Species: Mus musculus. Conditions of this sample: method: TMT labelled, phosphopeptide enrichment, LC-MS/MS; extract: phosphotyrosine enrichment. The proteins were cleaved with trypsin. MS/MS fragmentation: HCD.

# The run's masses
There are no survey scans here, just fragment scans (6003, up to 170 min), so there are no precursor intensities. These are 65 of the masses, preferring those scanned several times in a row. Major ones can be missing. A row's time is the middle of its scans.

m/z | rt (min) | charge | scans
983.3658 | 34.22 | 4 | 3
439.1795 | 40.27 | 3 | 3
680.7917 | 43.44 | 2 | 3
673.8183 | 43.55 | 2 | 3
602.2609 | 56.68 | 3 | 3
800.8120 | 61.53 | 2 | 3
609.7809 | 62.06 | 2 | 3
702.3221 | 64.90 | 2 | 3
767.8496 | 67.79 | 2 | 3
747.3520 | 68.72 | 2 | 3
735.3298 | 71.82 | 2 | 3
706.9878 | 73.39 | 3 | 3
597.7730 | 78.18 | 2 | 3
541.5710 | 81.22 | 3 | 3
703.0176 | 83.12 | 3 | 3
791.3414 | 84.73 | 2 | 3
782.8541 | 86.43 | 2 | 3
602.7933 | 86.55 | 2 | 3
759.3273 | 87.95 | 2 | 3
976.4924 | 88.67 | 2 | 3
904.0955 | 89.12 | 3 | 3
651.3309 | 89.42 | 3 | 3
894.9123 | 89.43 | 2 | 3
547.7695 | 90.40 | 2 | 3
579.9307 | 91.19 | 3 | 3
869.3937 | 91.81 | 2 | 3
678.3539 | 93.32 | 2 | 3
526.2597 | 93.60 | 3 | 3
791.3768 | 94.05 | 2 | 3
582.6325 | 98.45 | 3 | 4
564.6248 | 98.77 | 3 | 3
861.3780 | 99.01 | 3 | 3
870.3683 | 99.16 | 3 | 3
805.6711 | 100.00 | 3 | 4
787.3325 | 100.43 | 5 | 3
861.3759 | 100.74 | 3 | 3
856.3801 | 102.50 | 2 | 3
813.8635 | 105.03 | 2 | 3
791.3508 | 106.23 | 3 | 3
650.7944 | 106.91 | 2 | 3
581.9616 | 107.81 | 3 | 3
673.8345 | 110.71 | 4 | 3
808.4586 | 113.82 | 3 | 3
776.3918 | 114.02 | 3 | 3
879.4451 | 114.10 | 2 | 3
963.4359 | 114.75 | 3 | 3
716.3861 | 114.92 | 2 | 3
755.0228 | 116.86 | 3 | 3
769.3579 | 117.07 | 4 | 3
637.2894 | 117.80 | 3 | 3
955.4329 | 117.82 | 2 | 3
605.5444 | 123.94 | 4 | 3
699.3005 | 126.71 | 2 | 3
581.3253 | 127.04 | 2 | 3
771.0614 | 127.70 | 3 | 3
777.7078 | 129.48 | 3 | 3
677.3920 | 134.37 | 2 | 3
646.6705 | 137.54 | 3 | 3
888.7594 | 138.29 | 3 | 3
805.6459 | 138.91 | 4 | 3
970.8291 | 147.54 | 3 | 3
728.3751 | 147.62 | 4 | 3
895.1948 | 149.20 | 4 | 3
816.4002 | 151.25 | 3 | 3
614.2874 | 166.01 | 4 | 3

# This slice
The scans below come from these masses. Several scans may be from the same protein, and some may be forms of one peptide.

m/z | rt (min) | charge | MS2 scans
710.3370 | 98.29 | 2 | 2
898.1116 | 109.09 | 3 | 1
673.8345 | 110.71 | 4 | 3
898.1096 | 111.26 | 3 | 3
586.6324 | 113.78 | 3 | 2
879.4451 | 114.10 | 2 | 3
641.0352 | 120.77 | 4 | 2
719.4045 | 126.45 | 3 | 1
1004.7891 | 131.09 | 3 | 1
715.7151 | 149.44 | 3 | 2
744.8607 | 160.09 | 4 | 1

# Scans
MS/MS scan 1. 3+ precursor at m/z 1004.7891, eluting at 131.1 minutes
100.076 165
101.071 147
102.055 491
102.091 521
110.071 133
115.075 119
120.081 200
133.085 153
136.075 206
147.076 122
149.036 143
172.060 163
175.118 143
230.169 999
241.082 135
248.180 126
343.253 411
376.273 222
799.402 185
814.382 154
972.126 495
Fragment ions: none
Shortlist: no confident match

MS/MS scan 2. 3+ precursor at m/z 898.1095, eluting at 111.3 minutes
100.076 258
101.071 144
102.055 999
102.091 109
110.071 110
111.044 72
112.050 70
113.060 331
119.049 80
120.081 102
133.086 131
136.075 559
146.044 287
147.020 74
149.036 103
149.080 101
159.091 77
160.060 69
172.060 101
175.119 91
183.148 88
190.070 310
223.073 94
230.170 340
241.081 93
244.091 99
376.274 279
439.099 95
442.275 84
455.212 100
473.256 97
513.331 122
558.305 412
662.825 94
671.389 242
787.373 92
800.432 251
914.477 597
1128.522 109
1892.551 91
Fragment ions: 101.071: imm Q, 102.055: imm E, 110.071: imm H, 136.075: imm Y, 230.170: cleaved tag, 376.274: y(1), 455.212: int(PLED), 513.331: y(2), 558.305: b(3), 662.825: y(9)²⁺, 671.389: b(4), 800.432: b(5), 914.477: b(6), 1128.522: y(7)
Shortlist:
1. [+229.1629]-QAEIENPLEDPVTGDY[+79.9663]VHK[+229.1629] (prob. 90%)

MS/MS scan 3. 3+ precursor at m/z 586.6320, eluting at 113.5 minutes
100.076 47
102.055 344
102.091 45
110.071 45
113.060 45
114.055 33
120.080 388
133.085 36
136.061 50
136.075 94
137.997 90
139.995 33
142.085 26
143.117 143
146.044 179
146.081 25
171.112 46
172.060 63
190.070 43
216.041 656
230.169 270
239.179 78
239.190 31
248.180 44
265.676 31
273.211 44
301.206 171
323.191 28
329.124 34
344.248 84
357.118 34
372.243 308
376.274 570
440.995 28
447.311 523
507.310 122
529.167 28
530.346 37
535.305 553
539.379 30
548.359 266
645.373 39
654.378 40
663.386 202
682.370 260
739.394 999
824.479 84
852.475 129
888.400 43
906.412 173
Fragment ions: 120.080: imm F, 136.075: imm Y, 143.117: int(GI-CO), 171.112: int(GI), 216.041: imm Y(ph), 230.169: cleaved tag, 265.676: y(3)-H2O²⁺, 273.211: a(1), 301.206: b(1), 323.191: y(4)-H2O²⁺, 329.124: int(IY[+79.9663]-CO), 344.248: a(2), 357.118: int(IY[+79.9663]), 372.243: b(2), 376.274: y(1), 447.311: y(2), 507.310: a(3), 529.167: int(GIY[+79.9663]D), 530.346: y(3)-H2O, 535.305: b(3), 548.359: y(3), 645.373: y(4)-H2O, 654.378: a(4), 663.386: y(4), 682.370: b(4), 739.394: b(5), 824.479: a(6), 852.475: b(6), 888.400: y(5)-H2O, 906.412: y(5)
Shortlist:
1. [+229.1629]-AAYFGIY[+79.9663]DTAK[+229.1629] (prob. 99%)

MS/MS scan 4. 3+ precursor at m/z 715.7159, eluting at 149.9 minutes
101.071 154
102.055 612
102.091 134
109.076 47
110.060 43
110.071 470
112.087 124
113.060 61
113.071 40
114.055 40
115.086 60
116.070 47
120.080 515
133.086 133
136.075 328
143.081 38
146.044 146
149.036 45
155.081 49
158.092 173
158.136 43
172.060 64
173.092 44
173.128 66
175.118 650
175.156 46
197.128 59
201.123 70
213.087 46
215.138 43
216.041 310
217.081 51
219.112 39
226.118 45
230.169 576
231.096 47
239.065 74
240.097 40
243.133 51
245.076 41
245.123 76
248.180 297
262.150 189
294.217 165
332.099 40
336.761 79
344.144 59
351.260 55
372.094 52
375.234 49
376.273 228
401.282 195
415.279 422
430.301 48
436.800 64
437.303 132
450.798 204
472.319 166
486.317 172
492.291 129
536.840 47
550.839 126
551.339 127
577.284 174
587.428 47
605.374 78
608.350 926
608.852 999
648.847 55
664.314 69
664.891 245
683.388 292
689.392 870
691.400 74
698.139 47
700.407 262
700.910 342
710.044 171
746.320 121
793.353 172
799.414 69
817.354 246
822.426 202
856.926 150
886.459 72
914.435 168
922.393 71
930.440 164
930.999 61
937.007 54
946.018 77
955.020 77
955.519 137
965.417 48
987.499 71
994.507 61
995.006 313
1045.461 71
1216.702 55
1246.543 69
Fragment ions: 101.071: imm Q, 102.055: imm E, 112.087: imm R-NH3, 136.075: imm Y, 158.092: y(1)-NH3, 175.118: y(1), 216.041: imm Y(ph), 230.169: cleaved tag, 245.123: y(2)-NH3, 262.150: y(2), 294.217: b(1)²⁺, 375.234: y(3), 415.279: b(3)²⁺, 450.798: b(4)²⁺, 486.317: b(5)²⁺, 550.839: b(6)²⁺, 551.339: b(6)²⁺ M+1, 587.428: b(1), 608.350: b(7)²⁺, 608.852: b(7)²⁺ M+1, 664.891: b(8)²⁺, 691.400: b(9)-H2O²⁺, 700.407: b(9)²⁺, 700.910: b(9)²⁺ M+1, 710.044: precursor-NH3³⁺, 746.320: y(5), 817.354: y(6), 930.440: y(7), 1045.461: y(8)
Shortlist:
1. [+229.1629]-K[+229.1629]LEAAEDIAY[+79.9663]QLSR (prob. 99%)

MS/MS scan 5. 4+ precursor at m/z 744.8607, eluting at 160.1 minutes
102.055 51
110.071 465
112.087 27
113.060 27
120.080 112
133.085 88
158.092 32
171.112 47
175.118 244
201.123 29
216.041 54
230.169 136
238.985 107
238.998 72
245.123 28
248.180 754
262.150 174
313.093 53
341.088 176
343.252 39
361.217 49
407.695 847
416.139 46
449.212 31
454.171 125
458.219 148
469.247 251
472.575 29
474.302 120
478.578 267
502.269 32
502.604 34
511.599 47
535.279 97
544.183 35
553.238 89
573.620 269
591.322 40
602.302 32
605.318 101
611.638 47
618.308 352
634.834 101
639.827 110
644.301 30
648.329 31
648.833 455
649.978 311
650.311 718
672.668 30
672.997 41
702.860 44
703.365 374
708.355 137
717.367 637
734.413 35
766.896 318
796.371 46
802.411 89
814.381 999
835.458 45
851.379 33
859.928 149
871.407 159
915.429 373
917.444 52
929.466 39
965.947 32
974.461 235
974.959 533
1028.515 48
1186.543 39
Fragment ions: none
Shortlist: unassigned

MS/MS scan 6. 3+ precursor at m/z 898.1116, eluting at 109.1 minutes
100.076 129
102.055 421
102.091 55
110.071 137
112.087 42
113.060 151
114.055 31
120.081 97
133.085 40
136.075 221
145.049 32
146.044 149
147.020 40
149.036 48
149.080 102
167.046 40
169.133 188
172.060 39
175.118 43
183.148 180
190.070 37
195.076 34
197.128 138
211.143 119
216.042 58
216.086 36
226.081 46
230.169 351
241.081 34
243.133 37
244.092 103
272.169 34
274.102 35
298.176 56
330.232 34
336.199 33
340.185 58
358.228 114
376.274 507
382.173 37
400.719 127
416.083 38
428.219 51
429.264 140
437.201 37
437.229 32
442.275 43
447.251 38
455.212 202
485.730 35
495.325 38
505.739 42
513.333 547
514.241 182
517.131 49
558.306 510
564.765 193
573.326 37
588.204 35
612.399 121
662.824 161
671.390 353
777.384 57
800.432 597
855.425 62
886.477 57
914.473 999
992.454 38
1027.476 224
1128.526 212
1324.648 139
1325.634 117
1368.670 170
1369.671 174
The same precursor as scan 2, but 2 min earlier. Recurring here: scan 2's b(3), b(4), b(5), b(6), y(1), y(2), y(7) and y(9)²⁺.
Fragment ions: 102.055: imm E, 110.071: imm H, 136.075: imm Y, 169.133: int(PV-CO), 183.148: int(PL-CO), 197.128: int(PV), 211.143: int(PL), 216.042: imm Y(ph), 226.081: int(EN-H2O), 230.169: cleaved tag, 243.133: int(EI), 244.092: int(EN), 274.102: int(TGD), 298.176: int(PVT), 330.232: a(1), 340.185: int(PLE), 358.228: b(1), 376.274: y(1), 416.083: int(GDY[+79.9663]), 428.219: y(4)²⁺, 429.264: b(2), 455.212: int(PLED), 485.730: y(5)²⁺, 495.325: y(2)-H2O, 513.333: y(2), 514.241: y(6)²⁺, 517.131: int(TGDY[+79.9663]), 558.306: b(3), 564.765: y(7)²⁺, 612.399: y(3), 662.824: y(9)²⁺, 671.390: b(4), 800.432: b(5), 855.425: y(4), 886.477: a(6), 914.473: b(6), 1027.476: y(6), 1128.526: y(7), 1324.648: y(9), 1368.670: b(10), 1369.671: b(10) M+1
Shortlist:
1. [+229.1629]-QAEIENPLEDPVTGDY[+79.9663]VHK[+229.1629] (prob. 99%)

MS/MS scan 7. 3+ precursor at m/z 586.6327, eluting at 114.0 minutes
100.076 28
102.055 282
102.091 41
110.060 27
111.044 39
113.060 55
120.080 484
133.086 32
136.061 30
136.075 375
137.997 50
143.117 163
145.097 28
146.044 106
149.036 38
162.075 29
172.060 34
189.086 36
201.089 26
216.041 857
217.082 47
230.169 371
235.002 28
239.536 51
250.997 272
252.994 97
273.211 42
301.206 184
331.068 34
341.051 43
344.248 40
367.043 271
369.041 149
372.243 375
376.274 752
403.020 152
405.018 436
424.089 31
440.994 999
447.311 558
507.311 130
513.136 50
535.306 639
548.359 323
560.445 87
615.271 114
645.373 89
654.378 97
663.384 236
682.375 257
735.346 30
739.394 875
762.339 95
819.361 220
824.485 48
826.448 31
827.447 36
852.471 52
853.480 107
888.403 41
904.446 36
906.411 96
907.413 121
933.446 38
Same precursor as scan 3. Shared peaks include that scan's b(4), b(5), b(6), y(1), y(2), y(3), y(4) and y(5).
Fragment ions: 120.080: imm F, 136.075: imm Y, 189.086: int(DT-CO), 216.041: imm Y(ph), 217.082: int(DT), 230.169: cleaved tag, 273.211: a(1), 301.206: b(1), 344.248: a(2), 372.243: b(2), 376.274: y(1), 447.311: y(2), 507.311: a(3), 535.306: b(3), 548.359: y(3), 645.373: y(4)-H2O, 654.378: a(4), 663.384: y(4), 682.375: b(4), 739.394: b(5), 824.485: a(6), 852.471: b(6), 888.403: y(5)-H2O, 906.411: y(5)
Shortlist:
1. [+229.1629]-AAYFGIY[+79.9663]DTAK[+229.1629] (prob. 99%)

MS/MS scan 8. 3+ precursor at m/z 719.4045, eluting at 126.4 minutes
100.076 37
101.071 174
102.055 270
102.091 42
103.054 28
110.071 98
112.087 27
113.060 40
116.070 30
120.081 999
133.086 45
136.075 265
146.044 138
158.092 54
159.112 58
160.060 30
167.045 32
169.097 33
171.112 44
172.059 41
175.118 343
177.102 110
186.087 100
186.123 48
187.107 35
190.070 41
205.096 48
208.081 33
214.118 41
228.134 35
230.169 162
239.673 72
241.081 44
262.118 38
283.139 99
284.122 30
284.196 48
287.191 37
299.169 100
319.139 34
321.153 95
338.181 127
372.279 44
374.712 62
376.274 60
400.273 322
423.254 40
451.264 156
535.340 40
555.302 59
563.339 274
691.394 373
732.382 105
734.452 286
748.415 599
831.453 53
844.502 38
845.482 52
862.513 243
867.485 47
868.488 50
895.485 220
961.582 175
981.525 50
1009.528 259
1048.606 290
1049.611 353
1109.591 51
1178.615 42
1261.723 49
Fragment ions: 101.071: imm Q, 112.087: imm R-NH3, 120.081: imm F, 136.075: imm Y, 158.092: y(1)-NH3, 159.112: int(VS-CO), 169.097: int(VS-H2O), 171.112: int(GI), 175.118: y(1), 177.102: int(GF-CO), 186.087: int(QG), 186.123: int(NV-CO), 187.107: int(VS), 205.096: int(GF), 214.118: int(NV), 228.134: int(VQ), 230.169: cleaved tag, 262.118: int(FN), 284.196: int(GII), 287.191: b(1), 299.169: int(QGI), 319.139: int(GFN), 321.153: y(2)-NH3, 338.181: y(2), 372.279: a(2), 400.273: b(2), 451.264: y(3), 535.340: a(3), 563.339: b(3), 691.394: b(4), 734.452: y(6), 748.415: b(5), 845.482: y(7)-NH3, 862.513: y(7), 867.485: a(6), 868.488: a(6) M+1, 895.485: b(6), 961.582: y(8), 1009.528: b(7), 1048.606: y(9), 1049.611: y(9) M+1, 1261.723: y(11)
Shortlist:
1. [+229.1629]-GLYQGFNVSVQGIIIYR (prob. 99%)

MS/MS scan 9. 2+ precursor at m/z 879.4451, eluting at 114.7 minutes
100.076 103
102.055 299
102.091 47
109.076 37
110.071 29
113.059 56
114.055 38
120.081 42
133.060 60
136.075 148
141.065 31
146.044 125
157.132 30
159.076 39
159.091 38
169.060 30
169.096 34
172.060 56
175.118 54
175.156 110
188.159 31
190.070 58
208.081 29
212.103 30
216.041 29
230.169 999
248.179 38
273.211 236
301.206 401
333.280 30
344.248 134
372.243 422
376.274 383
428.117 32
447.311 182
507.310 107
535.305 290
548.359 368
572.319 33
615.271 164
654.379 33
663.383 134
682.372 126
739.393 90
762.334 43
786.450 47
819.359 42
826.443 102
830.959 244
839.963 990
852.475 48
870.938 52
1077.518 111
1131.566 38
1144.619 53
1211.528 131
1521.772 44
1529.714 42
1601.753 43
Same neutral mass as scan 7, in a different charge state. Shared peaks include scan 7's b(3), b(4), b(5), b(6), y(1), y(2), y(3) and y(4).
Fragment ions: 120.081: imm F, 136.075: imm Y, 216.041: imm Y(ph), 230.169: cleaved tag, 273.211: a(1), 301.206: b(1), 344.248: a(2), 372.243: b(2), 376.274: y(1), 447.311: y(2), 507.310: a(3), 535.305: b(3), 548.359: y(3), 654.379: a(4), 663.383: y(4), 682.372: b(4), 739.393: b(5), 852.475: b(6), 870.938: precursor-NH3²⁺
Shortlist:
1. [+229.1629]-AAYFGIY[+79.9663]DTAK[+229.1629] (prob. 80%)
2. [+229.1629]-AAY[+79.9663]FGIYDTAK[+229.1629] (prob. 20%)

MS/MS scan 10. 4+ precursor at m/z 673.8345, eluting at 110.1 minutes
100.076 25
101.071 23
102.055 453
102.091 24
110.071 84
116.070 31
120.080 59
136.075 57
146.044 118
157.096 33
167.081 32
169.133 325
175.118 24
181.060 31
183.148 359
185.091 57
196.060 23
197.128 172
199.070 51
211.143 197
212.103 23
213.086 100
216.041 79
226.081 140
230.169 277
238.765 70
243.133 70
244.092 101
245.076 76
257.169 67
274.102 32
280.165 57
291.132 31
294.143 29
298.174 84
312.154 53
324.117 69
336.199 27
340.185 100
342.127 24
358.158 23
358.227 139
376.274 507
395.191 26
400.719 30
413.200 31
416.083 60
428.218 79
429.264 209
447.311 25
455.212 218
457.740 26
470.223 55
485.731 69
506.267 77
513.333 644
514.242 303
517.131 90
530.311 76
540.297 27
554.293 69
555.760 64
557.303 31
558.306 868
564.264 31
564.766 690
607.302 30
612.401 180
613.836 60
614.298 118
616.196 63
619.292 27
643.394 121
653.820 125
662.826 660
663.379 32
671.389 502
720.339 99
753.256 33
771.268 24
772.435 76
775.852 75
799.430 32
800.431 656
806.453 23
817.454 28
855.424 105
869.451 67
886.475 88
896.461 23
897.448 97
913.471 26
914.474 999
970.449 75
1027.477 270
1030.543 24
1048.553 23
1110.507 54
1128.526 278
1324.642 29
Same neutral mass as scan 2, in a different charge state. The peaks in common include scan 2's b(3), b(4), b(5), b(6), y(1), y(2), y(7) and y(9)²⁺.
Fragment ions: 101.071: imm Q, 102.055: imm E, 110.071: imm H, 136.075: imm Y, 169.133: int(PV-CO), 183.148: int(PL-CO), 185.091: int(DP-CO), 197.128: int(PV), 211.143: int(PL), 212.103: int(NP), 213.086: int(DP), 216.041: imm Y(ph), 226.081: int(EN-H2O), 230.169: cleaved tag, 243.133: int(EI), 244.092: int(EN), 245.076: int(ED), 257.169: y(2)²⁺, 274.102: int(TGD), 280.165: int(PVT-H2O), 298.174: int(PVT), 312.154: int(DPV), 324.117: int(EDP-H2O), 340.185: int(PLE), 342.127: int(EDP), 358.158: int(LED), 358.227: b(1), 376.274: y(1), 413.200: int(DPVT), 416.083: int(GDY[+79.9663]), 428.218: y(4)²⁺, 429.264: b(2), 455.212: int(PLED), 470.223: int(PVTGD), 485.731: y(5)²⁺, 513.333: y(2), 514.242: y(6)²⁺, 517.131: int(TGDY[+79.9663]), 530.311: a(3), 540.297: b(3)-H2O, 555.760: y(7)-H2O²⁺, 558.306: b(3), 564.766: y(7)²⁺, 612.401: y(3), 614.298: y(8)²⁺, 643.394: a(4), 653.820: y(9)-H2O²⁺, 662.826: y(9)²⁺, 671.389: b(4), 720.339: y(10)²⁺, 772.435: a(5), 775.852: y(11)-H2O²⁺, 800.431: b(5), 855.424: y(4), 886.475: a(6), 896.461: b(6)-H2O, 897.448: b(6)-NH3, 914.474: b(6), 970.449: y(5), 1027.477: y(6), 1110.507: y(7)-H2O, 1128.526: y(7), 1324.642: y(9)
Shortlist:
1. [+229.1629]-QAEIENPLEDPVTGDY[+79.9663]VHK[+229.1629] (prob. 99%)

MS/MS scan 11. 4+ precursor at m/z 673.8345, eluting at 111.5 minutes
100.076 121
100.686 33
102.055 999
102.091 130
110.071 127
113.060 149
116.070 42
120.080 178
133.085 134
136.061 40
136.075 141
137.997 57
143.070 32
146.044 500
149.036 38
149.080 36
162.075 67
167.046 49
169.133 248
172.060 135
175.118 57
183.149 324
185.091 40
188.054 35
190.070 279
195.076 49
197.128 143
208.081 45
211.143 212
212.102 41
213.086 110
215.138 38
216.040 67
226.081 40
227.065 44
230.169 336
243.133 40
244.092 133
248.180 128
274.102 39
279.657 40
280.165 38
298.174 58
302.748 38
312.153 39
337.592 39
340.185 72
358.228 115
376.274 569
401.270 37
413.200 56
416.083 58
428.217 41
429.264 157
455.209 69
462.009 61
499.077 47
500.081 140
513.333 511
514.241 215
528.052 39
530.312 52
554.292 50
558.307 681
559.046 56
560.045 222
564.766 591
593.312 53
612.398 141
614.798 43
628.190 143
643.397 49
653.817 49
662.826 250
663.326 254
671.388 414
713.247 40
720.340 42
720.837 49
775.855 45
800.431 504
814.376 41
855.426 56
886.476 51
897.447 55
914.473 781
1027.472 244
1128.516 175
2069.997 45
The same precursor as scan 10. The peaks in common include that scan's y(4), y(4)²⁺, y(6), y(6)²⁺, y(7), y(7)²⁺, y(9)²⁺ and y(10)²⁺.
Fragment ions: 102.055: imm E, 110.071: imm H, 136.075: imm Y, 169.133: int(PV-CO), 183.149: int(PL-CO), 185.091: int(DP-CO), 197.128: int(PV), 211.143: int(PL), 212.102: int(NP), 213.086: int(DP), 215.138: int(EI-CO), 216.040: imm Y(ph), 226.081: int(EN-H2O), 230.169: cleaved tag, 243.133: int(EI), 244.092: int(EN), 274.102: int(TGD), 280.165: int(PVT-H2O), 298.174: int(PVT), 312.153: int(DPV), 340.185: int(PLE), 358.228: b(1), 376.274: y(1), 401.270: a(2), 413.200: int(DPVT), 416.083: int(GDY[+79.9663]), 428.217: y(4)²⁺, 429.264: b(2), 455.209: int(PLED), 513.333: y(2), 514.241: y(6)²⁺, 530.312: a(3), 558.307: b(3), 564.766: y(7)²⁺, 612.398: y(3), 643.397: a(4), 653.817: y(9)-H2O²⁺, 662.826: y(9)²⁺, 663.326: y(9)²⁺ M+1, 671.388: b(4), 713.247: int(PVTGDY[+79.9663]), 720.340: y(10)²⁺, 720.837: y(10)²⁺ M+1, 775.855: y(11)-H2O²⁺, 800.431: b(5), 855.426: y(4), 886.476: a(6), 897.447: b(6)-NH3, 914.473: b(6), 1027.472: y(6), 1128.516: y(7)
Shortlist:
1. [+229.1629]-QAEIENPLEDPVTGDY[+79.9663]VHK[+229.1629] (prob. 99%)

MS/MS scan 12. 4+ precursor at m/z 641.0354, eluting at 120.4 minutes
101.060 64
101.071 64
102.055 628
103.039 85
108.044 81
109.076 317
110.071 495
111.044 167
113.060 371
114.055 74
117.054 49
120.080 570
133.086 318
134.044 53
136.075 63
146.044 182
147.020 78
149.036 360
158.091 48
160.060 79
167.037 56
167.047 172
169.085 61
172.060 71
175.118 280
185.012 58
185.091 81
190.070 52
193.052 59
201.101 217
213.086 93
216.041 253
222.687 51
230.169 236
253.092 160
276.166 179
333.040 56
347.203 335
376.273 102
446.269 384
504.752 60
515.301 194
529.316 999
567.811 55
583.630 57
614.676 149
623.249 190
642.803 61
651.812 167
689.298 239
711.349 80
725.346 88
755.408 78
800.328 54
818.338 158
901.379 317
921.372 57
Fragment ions: 102.055: imm E, 110.071: imm H, 120.080: imm F, 136.075: imm Y, 158.091: y(1)-NH3, 175.118: y(1), 185.091: int(DP-CO), 213.086: int(DP), 216.041: imm Y(ph), 230.169: cleaved tag, 253.092: int(HD), 276.166: y(2), 347.203: y(3), 446.269: y(4), 529.316: b(3), 642.803: b(10)-H2O²⁺, 651.812: b(10)²⁺, 689.298: y(5), 725.346: b(11)²⁺, 755.408: b(5), 800.328: y(6)-H2O, 818.338: y(6), 901.379: y(7)-H3PO4
Shortlist:
1. [+229.1629]-IADPEHDHTGFLT[+79.9663]EY[+79.9663]VATR (prob. 98%)

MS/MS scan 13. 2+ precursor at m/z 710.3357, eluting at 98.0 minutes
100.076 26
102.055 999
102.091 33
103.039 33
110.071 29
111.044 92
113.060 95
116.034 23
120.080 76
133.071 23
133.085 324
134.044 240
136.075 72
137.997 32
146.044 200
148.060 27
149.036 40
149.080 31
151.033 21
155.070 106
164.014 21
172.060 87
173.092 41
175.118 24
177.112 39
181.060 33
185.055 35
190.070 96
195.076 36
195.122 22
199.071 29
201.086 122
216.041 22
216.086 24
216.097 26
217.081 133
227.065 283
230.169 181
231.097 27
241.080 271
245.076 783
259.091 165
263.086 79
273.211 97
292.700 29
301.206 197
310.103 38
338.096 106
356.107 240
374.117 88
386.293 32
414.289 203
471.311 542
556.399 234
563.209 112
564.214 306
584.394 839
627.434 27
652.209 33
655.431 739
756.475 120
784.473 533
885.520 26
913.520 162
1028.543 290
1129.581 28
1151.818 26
Fragment ions: 102.055: imm E, 116.034: y(1)-H2O, 134.044: y(1), 173.092: int(AE-CO), 201.086: int(AE), 230.169: cleaved tag, 231.097: int(EE-CO), 241.080: int(EE-H2O), 245.076: y(2)-H2O, 259.091: int(EE), 263.086: y(2), 273.211: a(1), 301.206: b(1), 374.117: y(3)-H2O, 386.293: a(2), 414.289: b(2), 471.311: b(3), 556.399: a(4), 584.394: b(4), 627.434: a(5), 655.431: b(5), 756.475: a(6), 784.473: b(6), 885.520: a(7), 913.520: b(7), 1028.543: b(8)
Shortlist:
1. [+229.1629]-ALGLAEEDEED (prob. 99%)

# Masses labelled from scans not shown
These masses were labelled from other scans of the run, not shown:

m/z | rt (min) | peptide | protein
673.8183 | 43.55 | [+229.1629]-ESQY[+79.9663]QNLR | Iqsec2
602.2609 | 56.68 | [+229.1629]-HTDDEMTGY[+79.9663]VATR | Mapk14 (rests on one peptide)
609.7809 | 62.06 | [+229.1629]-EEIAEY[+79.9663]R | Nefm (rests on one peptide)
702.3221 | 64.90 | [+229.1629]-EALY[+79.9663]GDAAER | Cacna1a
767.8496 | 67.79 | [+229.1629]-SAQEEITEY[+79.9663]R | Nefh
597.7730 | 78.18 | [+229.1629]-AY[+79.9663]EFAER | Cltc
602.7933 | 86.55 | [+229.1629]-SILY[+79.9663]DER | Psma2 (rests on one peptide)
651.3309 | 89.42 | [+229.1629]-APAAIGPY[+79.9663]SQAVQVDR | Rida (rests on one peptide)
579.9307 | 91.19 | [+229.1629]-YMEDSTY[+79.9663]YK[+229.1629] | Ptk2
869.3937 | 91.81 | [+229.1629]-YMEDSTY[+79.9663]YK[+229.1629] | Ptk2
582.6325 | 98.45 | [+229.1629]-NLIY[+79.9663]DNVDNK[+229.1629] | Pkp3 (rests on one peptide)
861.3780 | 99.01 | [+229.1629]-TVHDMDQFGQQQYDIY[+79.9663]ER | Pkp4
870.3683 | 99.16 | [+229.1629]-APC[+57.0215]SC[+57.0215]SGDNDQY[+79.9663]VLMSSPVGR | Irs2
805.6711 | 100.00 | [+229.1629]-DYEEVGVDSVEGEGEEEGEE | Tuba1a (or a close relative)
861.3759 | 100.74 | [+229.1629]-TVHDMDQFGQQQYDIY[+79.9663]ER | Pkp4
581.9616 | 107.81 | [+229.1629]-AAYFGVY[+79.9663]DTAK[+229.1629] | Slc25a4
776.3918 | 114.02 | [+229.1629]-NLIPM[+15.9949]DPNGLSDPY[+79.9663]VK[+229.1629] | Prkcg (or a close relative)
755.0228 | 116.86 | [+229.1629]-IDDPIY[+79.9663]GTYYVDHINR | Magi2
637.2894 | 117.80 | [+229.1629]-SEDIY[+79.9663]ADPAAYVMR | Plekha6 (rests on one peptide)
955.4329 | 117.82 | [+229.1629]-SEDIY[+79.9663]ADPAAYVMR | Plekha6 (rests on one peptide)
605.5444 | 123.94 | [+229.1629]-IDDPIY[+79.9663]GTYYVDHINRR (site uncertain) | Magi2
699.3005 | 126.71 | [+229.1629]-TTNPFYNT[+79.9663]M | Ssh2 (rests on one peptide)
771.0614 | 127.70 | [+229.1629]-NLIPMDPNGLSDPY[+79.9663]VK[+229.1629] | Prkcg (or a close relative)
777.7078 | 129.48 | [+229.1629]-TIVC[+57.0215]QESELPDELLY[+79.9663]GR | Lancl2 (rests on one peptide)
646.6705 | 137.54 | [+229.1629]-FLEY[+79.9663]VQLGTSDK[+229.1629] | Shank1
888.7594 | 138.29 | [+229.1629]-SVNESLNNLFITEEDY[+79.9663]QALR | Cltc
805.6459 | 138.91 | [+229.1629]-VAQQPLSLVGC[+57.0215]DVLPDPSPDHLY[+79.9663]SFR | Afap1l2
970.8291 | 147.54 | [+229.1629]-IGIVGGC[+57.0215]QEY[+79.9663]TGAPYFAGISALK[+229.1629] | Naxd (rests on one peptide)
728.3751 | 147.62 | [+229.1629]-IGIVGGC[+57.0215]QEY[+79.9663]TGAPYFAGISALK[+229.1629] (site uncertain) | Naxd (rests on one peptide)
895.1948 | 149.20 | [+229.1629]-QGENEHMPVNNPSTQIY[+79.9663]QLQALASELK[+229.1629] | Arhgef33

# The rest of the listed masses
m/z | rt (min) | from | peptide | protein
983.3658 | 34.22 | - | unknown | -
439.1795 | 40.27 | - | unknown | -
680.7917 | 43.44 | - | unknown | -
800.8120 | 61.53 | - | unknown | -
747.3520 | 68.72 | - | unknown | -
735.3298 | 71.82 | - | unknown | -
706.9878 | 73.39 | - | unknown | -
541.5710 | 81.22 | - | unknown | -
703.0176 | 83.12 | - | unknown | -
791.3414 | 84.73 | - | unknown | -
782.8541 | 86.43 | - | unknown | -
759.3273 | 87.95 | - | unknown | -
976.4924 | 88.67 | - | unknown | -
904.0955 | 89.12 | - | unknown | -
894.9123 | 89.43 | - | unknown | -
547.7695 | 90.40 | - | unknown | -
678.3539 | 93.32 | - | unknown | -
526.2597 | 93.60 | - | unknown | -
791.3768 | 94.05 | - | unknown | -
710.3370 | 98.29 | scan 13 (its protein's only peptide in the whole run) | [+229.1629]-ALGLAEEDEED | Mtx1 (rests on one peptide)
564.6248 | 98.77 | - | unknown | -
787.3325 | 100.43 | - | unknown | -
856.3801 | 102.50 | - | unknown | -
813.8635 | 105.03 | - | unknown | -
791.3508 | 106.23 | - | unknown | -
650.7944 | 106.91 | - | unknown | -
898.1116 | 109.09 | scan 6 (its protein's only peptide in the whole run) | [+229.1629]-QAEIENPLEDPVTGDY[+79.9663]VHK[+229.1629] | Atp6v0a1 (rests on one peptide)
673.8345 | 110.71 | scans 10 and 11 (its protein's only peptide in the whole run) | [+229.1629]-QAEIENPLEDPVTGDY[+79.9663]VHK[+229.1629] | Atp6v0a1 (rests on one peptide)
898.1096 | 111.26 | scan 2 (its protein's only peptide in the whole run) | [+229.1629]-QAEIENPLEDPVTGDY[+79.9663]VHK[+229.1629] | Atp6v0a1 (rests on one peptide)
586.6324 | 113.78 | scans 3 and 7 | [+229.1629]-AAYFGIY[+79.9663]DTAK[+229.1629] | Slc25a5
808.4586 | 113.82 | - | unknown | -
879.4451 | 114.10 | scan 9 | [+229.1629]-AAYFGIY[+79.9663]DTAK[+229.1629] (site uncertain) | Slc25a5
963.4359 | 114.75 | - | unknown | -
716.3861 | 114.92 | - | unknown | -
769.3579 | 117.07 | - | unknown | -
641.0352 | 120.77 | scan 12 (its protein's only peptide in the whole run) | [+229.1629]-IADPEHDHTGFLT[+79.9663]EY[+79.9663]VATR | Mapk3 (rests on one peptide)
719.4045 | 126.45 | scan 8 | [+229.1629]-GLYQGFNVSVQGIIIYR | Slc25a5
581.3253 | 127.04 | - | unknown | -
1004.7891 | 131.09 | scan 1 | unknown | -
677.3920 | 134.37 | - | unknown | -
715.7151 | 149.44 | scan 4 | [+229.1629]-K[+229.1629]LEAAEDIAY[+79.9663]QLSR | Phb1
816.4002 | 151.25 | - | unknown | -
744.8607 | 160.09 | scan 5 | unknown | -
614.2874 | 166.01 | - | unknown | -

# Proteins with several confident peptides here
- Scans 3, 7, 8 and 9: 2 peptides of ADP/ATP translocase 2 (Slc25a5, P51881). These scans cover residues 172-199 of its 298 residues.